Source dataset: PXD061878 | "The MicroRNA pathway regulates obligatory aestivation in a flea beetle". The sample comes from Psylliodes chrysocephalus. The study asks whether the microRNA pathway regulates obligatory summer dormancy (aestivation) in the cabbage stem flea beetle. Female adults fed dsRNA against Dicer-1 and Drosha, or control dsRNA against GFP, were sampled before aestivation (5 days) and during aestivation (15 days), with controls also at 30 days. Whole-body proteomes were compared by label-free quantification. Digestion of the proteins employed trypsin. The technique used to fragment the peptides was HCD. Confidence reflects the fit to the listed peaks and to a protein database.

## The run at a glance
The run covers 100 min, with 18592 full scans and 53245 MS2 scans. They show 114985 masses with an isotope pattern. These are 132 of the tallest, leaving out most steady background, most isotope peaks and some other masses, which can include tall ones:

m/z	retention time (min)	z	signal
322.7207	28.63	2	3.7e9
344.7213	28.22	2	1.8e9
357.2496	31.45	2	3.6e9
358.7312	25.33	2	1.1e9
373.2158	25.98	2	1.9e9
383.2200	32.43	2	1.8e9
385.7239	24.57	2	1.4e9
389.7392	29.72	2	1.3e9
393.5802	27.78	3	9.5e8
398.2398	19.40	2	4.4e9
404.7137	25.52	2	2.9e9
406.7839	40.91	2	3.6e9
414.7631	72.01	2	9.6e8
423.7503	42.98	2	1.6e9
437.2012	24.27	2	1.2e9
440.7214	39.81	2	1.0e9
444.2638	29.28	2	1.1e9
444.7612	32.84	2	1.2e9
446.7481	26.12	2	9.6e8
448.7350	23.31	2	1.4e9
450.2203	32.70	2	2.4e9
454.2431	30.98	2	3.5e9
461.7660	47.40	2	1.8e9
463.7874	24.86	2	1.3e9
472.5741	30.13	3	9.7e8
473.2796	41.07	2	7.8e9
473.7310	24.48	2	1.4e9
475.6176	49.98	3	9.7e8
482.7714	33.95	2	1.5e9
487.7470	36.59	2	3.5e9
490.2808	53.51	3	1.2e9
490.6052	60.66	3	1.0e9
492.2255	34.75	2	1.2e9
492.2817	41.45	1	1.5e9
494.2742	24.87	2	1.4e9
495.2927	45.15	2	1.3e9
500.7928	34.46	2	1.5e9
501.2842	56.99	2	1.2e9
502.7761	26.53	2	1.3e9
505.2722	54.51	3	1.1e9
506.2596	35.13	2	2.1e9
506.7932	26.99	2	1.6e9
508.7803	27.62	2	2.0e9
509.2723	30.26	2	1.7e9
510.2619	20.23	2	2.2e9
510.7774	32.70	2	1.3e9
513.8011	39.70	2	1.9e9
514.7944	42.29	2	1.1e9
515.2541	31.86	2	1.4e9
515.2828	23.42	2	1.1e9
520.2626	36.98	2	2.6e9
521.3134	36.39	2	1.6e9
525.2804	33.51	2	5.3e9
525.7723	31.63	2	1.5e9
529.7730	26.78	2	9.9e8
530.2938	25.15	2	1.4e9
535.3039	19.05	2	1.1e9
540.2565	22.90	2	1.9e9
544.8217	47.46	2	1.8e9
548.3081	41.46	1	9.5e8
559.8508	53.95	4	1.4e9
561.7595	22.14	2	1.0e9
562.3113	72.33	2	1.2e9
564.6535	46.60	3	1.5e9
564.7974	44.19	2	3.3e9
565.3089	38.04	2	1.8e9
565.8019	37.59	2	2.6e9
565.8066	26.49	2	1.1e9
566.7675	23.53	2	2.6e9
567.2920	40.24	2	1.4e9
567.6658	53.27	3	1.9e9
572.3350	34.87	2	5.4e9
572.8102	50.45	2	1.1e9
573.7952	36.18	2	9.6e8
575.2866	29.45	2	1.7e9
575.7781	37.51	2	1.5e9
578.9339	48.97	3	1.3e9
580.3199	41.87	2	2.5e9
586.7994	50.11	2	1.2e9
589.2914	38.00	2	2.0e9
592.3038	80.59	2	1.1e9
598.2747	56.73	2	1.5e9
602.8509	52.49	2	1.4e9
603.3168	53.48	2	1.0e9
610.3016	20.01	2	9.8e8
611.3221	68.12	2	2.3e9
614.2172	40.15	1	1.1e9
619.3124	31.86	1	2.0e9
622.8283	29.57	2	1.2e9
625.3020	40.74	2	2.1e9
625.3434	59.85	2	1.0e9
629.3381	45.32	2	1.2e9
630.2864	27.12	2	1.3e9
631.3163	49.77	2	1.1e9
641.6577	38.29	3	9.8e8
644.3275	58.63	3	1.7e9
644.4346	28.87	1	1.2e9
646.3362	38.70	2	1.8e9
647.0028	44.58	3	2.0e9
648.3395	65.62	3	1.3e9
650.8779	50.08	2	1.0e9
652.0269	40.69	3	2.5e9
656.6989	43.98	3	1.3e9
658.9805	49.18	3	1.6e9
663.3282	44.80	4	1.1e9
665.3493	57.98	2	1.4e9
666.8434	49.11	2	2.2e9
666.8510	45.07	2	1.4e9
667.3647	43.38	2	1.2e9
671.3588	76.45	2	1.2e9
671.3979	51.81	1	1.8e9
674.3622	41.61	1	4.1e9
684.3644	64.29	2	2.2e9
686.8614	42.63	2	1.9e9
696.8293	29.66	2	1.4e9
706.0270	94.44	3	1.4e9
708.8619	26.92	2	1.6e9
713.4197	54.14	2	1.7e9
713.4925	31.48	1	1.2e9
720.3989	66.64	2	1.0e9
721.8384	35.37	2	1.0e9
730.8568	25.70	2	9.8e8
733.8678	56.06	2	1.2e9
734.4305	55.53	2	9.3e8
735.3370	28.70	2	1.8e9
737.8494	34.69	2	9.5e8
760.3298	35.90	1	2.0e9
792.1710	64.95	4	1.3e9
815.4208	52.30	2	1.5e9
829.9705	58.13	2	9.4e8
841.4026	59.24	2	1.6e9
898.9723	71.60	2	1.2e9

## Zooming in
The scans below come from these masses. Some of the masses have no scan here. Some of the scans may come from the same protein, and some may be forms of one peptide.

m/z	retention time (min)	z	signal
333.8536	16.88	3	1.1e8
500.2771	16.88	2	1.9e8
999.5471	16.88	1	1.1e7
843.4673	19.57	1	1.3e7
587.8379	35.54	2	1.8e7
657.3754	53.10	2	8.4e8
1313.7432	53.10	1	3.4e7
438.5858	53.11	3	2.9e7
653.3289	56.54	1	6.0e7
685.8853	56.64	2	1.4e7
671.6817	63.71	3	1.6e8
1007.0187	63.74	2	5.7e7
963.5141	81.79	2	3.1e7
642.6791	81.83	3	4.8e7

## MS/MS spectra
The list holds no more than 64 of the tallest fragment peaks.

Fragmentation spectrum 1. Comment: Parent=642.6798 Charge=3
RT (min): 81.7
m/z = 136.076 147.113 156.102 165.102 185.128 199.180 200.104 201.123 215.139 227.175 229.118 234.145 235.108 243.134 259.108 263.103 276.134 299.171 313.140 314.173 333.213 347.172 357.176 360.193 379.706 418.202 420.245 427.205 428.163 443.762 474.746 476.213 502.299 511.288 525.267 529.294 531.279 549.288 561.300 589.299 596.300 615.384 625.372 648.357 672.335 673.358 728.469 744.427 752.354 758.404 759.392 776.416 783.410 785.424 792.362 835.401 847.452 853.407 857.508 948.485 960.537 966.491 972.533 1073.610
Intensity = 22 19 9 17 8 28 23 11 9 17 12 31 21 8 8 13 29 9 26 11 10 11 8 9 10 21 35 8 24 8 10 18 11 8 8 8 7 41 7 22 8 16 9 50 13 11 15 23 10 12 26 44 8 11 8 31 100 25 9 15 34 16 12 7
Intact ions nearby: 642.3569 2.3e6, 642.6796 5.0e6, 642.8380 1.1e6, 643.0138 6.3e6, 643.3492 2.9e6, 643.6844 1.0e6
Peak labels:
mz,ion
136.076,Imm-Y
147.113,y1
185.128,int IA
199.180,int LI-CO
200.104,int QA
201.123,int VE-CO
215.139,int TL
227.175,int LI
229.118,int VE
234.145,y2
243.134,int EI
259.108,b2-NH3
276.134,b2
299.171,int AQV
314.173,int AEI
333.213,y3
347.172,b3
357.176,int QVE
379.706,y7-H2O++
420.245,y4
476.213,b4
531.279,y5-H2O
549.288,y5
561.300,a5
589.299,b5
648.357,y6
752.354,b6
758.404,y7-H2O
759.392,y7-NH3
776.416,y7
835.401,b7-H2O
847.452,y8
853.407,b7
948.485,b8-H2O
960.537,y9
966.491,b8
1073.610,y10
Proposed peptide: FQAEIYTLIAQVESVSK (prob. 99%)

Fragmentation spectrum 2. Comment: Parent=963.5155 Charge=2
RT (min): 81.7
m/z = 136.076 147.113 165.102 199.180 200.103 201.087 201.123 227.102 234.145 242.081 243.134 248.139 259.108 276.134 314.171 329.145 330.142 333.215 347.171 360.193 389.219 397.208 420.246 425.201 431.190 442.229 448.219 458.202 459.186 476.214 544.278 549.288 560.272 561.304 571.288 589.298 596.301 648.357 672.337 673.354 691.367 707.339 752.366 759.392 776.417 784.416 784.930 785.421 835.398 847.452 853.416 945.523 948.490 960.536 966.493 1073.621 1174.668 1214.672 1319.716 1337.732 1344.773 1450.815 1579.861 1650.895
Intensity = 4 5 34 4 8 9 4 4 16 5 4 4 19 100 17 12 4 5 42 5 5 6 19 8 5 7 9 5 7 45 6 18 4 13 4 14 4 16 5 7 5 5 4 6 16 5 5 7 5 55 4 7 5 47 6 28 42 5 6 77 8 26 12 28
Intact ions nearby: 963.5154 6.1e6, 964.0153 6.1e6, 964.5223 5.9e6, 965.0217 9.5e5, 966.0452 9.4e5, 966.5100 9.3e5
Same neutral mass as scan 1, in a different charge state and at about the same time. The peaks in common include that scan's y3, y4, y5, y6, y7, y8, y9 and y10.
Peak labels:
mz,ion
136.076,Imm-Y
147.113,y1
200.103,int QA
201.087,int AE
234.145,y2
243.134,int EI
248.139,a2
259.108,b2-NH3
276.134,b2
314.171,int AEI
329.145,int QAE
330.142,b3-NH3
333.215,y3
347.171,b3
420.246,y4
442.229,int QAEI
448.219,a4
458.202,b4-H2O
459.186,b4-NH3
476.214,b4
549.288,y5
561.304,a5
571.288,b5-H2O
589.298,b5
648.357,y6
752.366,b6
759.392,y7-NH3
776.417,y7
835.398,b7-H2O
847.452,y8
853.416,b7
948.490,b8-H2O
960.536,y9
966.493,b8
1073.621,y10
1174.668,y11
1319.716,y12-H2O
1337.732,y12
1450.815,y13
1579.861,y14
1650.895,y15
Proposed peptide: FQAEIYTLIAQVESVSK (prob. 99%)

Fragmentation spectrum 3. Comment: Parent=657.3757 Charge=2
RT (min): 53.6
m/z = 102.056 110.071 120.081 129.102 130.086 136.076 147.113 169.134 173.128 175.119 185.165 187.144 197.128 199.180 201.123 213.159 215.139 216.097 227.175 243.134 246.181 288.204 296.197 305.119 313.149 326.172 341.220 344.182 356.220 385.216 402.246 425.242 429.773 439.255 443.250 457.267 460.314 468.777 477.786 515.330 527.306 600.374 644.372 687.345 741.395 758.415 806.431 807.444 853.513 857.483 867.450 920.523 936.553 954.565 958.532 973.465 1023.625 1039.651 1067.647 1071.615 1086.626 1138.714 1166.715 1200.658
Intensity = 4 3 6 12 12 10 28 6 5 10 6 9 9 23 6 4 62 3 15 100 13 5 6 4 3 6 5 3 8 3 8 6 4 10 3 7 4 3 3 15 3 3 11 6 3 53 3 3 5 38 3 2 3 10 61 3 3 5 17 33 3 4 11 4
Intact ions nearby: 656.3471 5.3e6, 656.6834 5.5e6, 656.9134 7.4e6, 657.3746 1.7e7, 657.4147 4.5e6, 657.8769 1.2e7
Peak labels:
mz,ion
102.056,Imm-E
173.128,int TV-CO
175.119,y1
201.123,int TV
215.139,a2
243.134,b2
288.204,y2
326.172,int EIT-H2O
341.220,int LNI
344.182,int EIT
356.220,b3
385.216,y3-NH3
402.246,y3
439.255,b4-H2O
443.250,int EITV
457.267,b4
515.330,y4
527.306,y9-H2O++
644.372,y5
741.395,y6-NH3
758.415,y6
857.483,y7
958.532,y8
1071.615,y9
1200.658,y10
Proposed peptide: LEITVNELNIR (prob. 99%)
Probable second peptide in the scan: ILLDRIETLVK, 2+, precursor 656.91. Ions: y1 147.113, b2 227.175, y2 246.181, y4 460.314, b7 853.513, b8 954.565, b9 1067.647, b10 1166.715

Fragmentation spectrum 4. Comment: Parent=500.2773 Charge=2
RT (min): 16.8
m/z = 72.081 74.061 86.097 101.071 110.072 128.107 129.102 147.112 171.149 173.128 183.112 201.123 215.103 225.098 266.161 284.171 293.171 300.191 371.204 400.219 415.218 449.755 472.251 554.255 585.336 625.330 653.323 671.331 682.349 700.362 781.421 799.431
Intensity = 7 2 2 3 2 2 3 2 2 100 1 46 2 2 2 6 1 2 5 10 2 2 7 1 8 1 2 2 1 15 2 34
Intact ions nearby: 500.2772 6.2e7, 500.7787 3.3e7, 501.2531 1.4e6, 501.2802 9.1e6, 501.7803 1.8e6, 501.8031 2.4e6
Peak labels:
mz,ion
72.081,Imm-V
74.061,a1
86.097,Imm-L/I
110.072,Imm-H
129.102,y1-H2O
147.112,y1
173.128,a2
183.112,b2-H2O
201.123,b2
215.103,int VD
225.098,int SH
266.161,y2-H2O
284.171,y2
293.171,y5++
300.191,b3
371.204,y3
400.219,y7++
415.218,b4
449.755,y8++
472.251,y4
585.336,y5
682.349,y6-H2O
700.362,y6
781.421,y7-H2O
799.431,y7
Proposed peptide: TVVDITSHK (prob. 99%)

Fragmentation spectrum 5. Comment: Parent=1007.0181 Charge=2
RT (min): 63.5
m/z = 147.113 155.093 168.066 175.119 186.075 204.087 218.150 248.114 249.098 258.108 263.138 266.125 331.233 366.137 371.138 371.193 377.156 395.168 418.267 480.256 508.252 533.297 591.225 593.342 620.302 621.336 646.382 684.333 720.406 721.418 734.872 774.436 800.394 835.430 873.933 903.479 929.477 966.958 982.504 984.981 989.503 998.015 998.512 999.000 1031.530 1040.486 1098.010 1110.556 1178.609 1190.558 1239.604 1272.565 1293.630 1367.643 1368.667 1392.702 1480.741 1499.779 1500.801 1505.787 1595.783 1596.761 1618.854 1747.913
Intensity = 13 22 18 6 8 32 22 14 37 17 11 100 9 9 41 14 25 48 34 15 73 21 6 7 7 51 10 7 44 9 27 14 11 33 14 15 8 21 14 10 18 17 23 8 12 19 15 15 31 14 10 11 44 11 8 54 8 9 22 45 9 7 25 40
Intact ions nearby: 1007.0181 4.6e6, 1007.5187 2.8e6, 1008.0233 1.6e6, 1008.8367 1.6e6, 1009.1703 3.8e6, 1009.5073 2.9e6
Peak labels:
mz,ion
147.113,y1
218.150,y2
248.114,b2-H2O
249.098,b2-NH3
258.108,int QE
266.125,b2
331.233,y3
371.193,int QEI
377.156,b3-H2O
395.168,b3
418.267,y4
480.256,a4
508.252,b4
533.297,y5
593.342,a5
620.302,b10++
621.336,b5
646.382,y6
684.333,b11++
720.406,b6
774.436,y7
835.430,b7
903.479,y8
929.477,y16-H2O++
982.504,b8
998.015,precursor-H2O++
998.512,precursor-NH3++
1031.530,y9
1110.556,b9
1178.609,y10
1239.604,b10
1293.630,y11
1392.702,y12
1480.741,b12
1505.787,y13
1595.783,b13
1618.854,y14
1747.913,y15
Proposed peptide: HQEIIVDFQEQIDSLAK (prob. 99%)

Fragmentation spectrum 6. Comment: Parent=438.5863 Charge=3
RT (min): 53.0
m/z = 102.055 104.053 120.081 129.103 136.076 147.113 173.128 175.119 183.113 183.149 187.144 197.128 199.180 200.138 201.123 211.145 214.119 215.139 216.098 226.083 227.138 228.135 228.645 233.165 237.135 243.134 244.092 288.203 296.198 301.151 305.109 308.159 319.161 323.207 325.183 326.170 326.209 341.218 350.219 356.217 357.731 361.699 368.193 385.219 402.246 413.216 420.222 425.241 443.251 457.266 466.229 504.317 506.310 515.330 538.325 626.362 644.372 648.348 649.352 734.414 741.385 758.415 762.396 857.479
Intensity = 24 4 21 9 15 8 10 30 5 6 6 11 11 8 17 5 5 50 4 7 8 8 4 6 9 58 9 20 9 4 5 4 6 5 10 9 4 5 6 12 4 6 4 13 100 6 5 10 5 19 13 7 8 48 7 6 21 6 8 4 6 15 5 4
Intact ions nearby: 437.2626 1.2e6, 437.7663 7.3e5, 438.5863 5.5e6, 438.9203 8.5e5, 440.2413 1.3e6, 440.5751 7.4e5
Same neutral mass as scan 3, at another charge. Recurring here: scan 3's b4, y1, y2, y3, y4, y5, y6 and y7.
Peak labels:
mz,ion
102.055,Imm-E
173.128,int TV-CO
175.119,y1
183.113,int TV-H2O
200.138,int LN-CO
201.123,int TV
214.119,int VN
215.139,a2
216.098,int NE-CO
226.083,int NE-H2O
228.135,int LN
243.134,b2
244.092,int NE
288.203,y2
341.218,int LNI
356.217,b3
385.219,y3-NH3
402.246,y3
443.251,int EITV
457.266,b4
515.330,y4
538.325,b5-H2O
626.362,y5-H2O
644.372,y5
741.385,y6-NH3
758.415,y6
857.479,y7
Proposed peptide: LEITVNELNIR (prob. 99%)

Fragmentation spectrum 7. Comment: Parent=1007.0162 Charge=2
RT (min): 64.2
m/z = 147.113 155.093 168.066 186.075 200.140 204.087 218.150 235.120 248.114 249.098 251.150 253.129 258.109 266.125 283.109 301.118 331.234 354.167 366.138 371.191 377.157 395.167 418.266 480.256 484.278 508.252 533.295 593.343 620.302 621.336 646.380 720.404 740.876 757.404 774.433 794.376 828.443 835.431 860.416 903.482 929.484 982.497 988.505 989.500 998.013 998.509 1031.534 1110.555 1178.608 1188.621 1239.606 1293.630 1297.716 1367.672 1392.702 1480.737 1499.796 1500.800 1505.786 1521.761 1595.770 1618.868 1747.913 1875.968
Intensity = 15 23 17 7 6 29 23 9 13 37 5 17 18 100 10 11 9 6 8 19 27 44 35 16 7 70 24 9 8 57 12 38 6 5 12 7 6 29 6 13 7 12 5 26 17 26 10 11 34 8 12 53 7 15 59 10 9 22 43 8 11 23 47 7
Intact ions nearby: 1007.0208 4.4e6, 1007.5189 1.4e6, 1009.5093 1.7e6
Same precursor as scan 5. Shared peaks include that scan's y8, y9, y10, y11, y12, y13, y14 and y15.
Peak labels:
mz,ion
147.113,y1
200.140,y2-H2O
218.150,y2
248.114,b2-H2O
249.098,b2-NH3
258.109,int QE
266.125,b2
331.234,y3
371.191,int QEI
377.157,b3-H2O
395.167,b3
418.266,y4
480.256,a4
484.278,int QEII
508.252,b4
533.295,y5
593.343,a5
620.302,b10++
621.336,b5
646.380,y6
720.404,b6
740.876,b12++
757.404,y7-NH3
774.433,y7
835.431,b7
903.482,y8
929.484,y16-H2O++
982.497,b8
998.013,precursor-H2O++
998.509,precursor-NH3++
1031.534,y9
1110.555,b9
1178.608,y10
1239.606,b10
1293.630,y11
1392.702,y12
1480.737,b12
1505.786,y13
1595.770,b13
1618.868,y14
1747.913,y15
1875.968,y16
Proposed peptide: HQEIIVDFQEQIDSLAK (prob. 99%)

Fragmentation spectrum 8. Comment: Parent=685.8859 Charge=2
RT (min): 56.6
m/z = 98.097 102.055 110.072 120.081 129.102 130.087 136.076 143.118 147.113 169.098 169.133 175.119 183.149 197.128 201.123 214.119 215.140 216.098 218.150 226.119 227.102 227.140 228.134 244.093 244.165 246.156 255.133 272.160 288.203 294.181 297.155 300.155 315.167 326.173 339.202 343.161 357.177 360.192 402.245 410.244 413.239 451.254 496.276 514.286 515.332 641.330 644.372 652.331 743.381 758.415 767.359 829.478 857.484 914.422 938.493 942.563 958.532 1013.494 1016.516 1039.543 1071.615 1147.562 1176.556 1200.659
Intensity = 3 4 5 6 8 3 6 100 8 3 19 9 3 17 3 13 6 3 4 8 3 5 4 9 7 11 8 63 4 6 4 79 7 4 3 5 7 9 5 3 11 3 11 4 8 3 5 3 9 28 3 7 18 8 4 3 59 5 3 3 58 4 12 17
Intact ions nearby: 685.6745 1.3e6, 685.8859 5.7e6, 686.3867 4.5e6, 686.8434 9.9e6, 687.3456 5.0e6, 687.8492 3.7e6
Compared with scan 6, the neutral mass is about 57.02 Da heavier. Recurring here: that scan's y1, y2, y3, y4, y5, y6 and y7. Shifted by that mass: that scan's b2 to 300.155, b3 to 413.239, b4 to 514.286.
Peak labels:
mz,ion
102.055,Imm-E
143.118,a1
175.119,y1
197.128,int IT-H2O
201.123,int TV
214.119,int VN
215.140,int IT
216.098,int NE-CO
228.134,int LN
244.093,int NE
272.160,a2
288.203,y2
297.155,int TVN-H2O
300.155,b2
315.167,int TVN
343.161,int VNE
357.177,int NEL
402.245,y3
413.239,b3
496.276,b4-H2O
514.286,b4
515.332,y4
644.372,y5
758.415,y6
857.484,y7
958.532,y8
1071.615,y9
1200.659,y10
Proposed peptide: [+57.0215]-LEITVNELNIR (prob. 80%); alternatively something else (prob. 20%)

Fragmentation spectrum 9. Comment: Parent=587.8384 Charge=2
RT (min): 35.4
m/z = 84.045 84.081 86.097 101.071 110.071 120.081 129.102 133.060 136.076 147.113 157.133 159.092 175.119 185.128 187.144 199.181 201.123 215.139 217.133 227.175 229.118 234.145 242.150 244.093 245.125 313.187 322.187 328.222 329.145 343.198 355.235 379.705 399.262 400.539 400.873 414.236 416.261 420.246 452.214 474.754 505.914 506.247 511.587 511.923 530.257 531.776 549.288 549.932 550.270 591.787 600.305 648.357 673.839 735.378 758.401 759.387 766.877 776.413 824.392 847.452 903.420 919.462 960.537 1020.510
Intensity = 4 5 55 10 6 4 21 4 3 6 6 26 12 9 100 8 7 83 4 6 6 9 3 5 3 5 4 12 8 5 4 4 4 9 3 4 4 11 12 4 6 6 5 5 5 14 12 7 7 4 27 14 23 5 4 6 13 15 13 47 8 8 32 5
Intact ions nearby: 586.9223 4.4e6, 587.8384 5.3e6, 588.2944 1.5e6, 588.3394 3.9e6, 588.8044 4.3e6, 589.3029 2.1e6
Compared with scan 2, this peptide measures about 751.35 Da lighter. Shared peaks include scan 2's y1, y2, y4, y5, y6, y7, y8 and y9. Shifted by that mass: that scan's b8 to 215.139 (b2 here).
Peak labels:
mz,ion
84.045,Imm-E-H2O
84.081,Imm-K-NH3
86.097,Imm-L/I
101.071,Imm-Q
129.102,y1-H2O
147.113,y1
157.133,int IA-CO
185.128,int IA
187.144,a2
199.181,int LI-CO
201.123,int VE-CO
215.139,b2
227.175,int LI
229.118,int VE
234.145,y2
313.187,int IAQ
328.222,b3
379.705,y7-H2O++
399.262,b4
420.246,y4
549.288,y5
648.357,y6
758.401,y7-H2O
759.387,y7-NH3
776.413,y7
847.452,y8
960.537,y9
Proposed peptide: TLIAQVESVSK (prob. 99%)

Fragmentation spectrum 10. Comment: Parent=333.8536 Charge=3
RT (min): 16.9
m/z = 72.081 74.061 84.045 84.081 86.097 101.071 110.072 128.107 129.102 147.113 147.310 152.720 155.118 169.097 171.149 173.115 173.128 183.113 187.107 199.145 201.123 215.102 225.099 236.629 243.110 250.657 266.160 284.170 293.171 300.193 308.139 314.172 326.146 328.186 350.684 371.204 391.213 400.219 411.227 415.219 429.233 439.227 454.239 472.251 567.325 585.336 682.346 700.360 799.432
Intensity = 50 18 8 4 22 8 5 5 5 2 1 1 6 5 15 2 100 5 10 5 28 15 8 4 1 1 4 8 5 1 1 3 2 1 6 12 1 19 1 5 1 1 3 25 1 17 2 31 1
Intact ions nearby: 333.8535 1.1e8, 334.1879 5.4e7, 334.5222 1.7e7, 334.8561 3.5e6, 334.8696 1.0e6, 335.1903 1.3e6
Same neutral mass as scan 4, in a different charge state and at about the same time. Recurring here: that scan's y2, y3, y4, y5, y5++, y6, y7 and y7++.
Peak labels:
mz,ion
72.081,Imm-V
74.061,y1++
84.081,Imm-K-NH3
86.097,Imm-L/I
110.072,Imm-H
129.102,y1-H2O
147.113,y1
171.149,int VV-CO
173.128,a2
183.113,b2-H2O
187.107,int VD-CO
199.145,int VV
201.123,b2
215.102,int VD
225.099,int SH
236.629,y4++
266.160,y2-H2O
284.170,y2
293.171,y5++
300.193,b3
314.172,int VVD
326.146,int TSH
328.186,int VDI
350.684,y6++
371.204,y3
391.213,y7-H2O++
400.219,y7++
415.219,b4
429.233,int VDIT
439.227,int ITSH
454.239,y4-H2O
472.251,y4
567.325,y5-H2O
585.336,y5
682.346,y6-H2O
700.360,y6
799.432,y7
Proposed peptide: TVVDITSHK (prob. 99%)

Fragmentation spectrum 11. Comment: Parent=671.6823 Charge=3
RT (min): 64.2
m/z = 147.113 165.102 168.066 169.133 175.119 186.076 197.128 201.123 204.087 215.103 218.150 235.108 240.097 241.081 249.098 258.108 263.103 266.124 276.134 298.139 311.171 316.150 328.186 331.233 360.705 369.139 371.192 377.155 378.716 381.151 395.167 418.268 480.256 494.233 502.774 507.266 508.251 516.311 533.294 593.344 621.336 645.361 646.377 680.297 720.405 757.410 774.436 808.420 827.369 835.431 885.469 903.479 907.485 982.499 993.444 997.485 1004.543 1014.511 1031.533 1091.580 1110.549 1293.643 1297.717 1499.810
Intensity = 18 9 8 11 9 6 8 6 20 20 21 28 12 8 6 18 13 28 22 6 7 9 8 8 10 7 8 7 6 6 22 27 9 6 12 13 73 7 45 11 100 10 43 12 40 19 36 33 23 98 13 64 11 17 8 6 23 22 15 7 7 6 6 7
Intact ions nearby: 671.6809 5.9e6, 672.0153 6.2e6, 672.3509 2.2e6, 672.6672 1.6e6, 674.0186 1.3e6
The same neutral mass as scan 5, in a different charge state. The peaks in common include that scan's y3, y4, y5, y6, y7, y8, y9 and y11.
Peak labels:
mz,ion
147.113,y1
201.123,y2-NH3
215.103,int VD
218.150,y2
235.108,int DF-CO
240.097,int QE-H2O
249.098,b2-NH3
258.108,int QE
263.103,int DF
266.124,b2
276.134,int FQ
298.139,int IDS-H2O
311.171,b5++
316.150,int IDS
328.186,int IVD
331.233,y3
360.705,b6++
371.192,int QEI
377.155,b3-H2O
378.716,y7-H2O++
395.167,b3
418.268,y4
480.256,a4
507.266,y9-H2O++
508.251,b4
533.294,y5
593.344,a5
621.336,b5
646.377,y6
720.405,b6
757.410,y7-NH3
774.436,y7
835.431,b7
885.469,y8-H2O
903.479,y8
982.499,b8
1014.511,y9-NH3
1031.533,y9
1110.549,b9
1293.643,y11
Proposed peptide: HQEIIVDFQEQIDSLAK (prob. 99%)
Probable second peptide in the scan: NEHLADFPSPVYELIDR, 3+, precursor 672.33. Ions: y1 175.119, b3 381.151, b4 494.233, y4 516.311, y5 645.361, b6 680.297, y6 808.420, b7 827.369, y7 907.485, y8 1004.543, y9 1091.580

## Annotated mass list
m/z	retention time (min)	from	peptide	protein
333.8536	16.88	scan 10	TVVDITSHK	Paramyosin (A0A9P0GES1)
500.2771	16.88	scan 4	TVVDITSHK	Paramyosin (A0A9P0GES1)
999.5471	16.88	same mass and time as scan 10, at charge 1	TVVDITSHK	Paramyosin (A0A9P0GES1)
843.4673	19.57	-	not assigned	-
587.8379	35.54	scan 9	TLIAQVESVSK	Paramyosin (A0A9P0GES1)
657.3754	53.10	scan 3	LEITVNELNIR	Paramyosin (A0A9P0GES1)
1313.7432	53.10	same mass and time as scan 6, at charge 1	LEITVNELNIR	Paramyosin (A0A9P0GES1)
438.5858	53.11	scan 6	LEITVNELNIR	Paramyosin (A0A9P0GES1)
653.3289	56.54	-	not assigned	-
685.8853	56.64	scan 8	[+57.0215]-LEITVNELNIR (uncertain)	Paramyosin (A0A9P0GES1), if the peptide is right
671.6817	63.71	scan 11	HQEIIVDFQEQIDSLAK	Paramyosin (A0A9P0GES1)
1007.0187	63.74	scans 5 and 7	HQEIIVDFQEQIDSLAK	Paramyosin (A0A9P0GES1)
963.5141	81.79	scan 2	FQAEIYTLIAQVESVSK	Paramyosin (A0A9P0GES1)
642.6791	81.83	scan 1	FQAEIYTLIAQVESVSK	Paramyosin (A0A9P0GES1)

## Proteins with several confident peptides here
- Scans 1, 2, 3, 4, 5, 6, 7, 9, 10 and 11: 5 peptides of Paramyosin (PSYICH_LOCUS13448, A0A9P0GES1). These scans cover residues 124-140, 152-168, 180-190 and 197-205 of its 878 residues. Scan 8 may belong here too.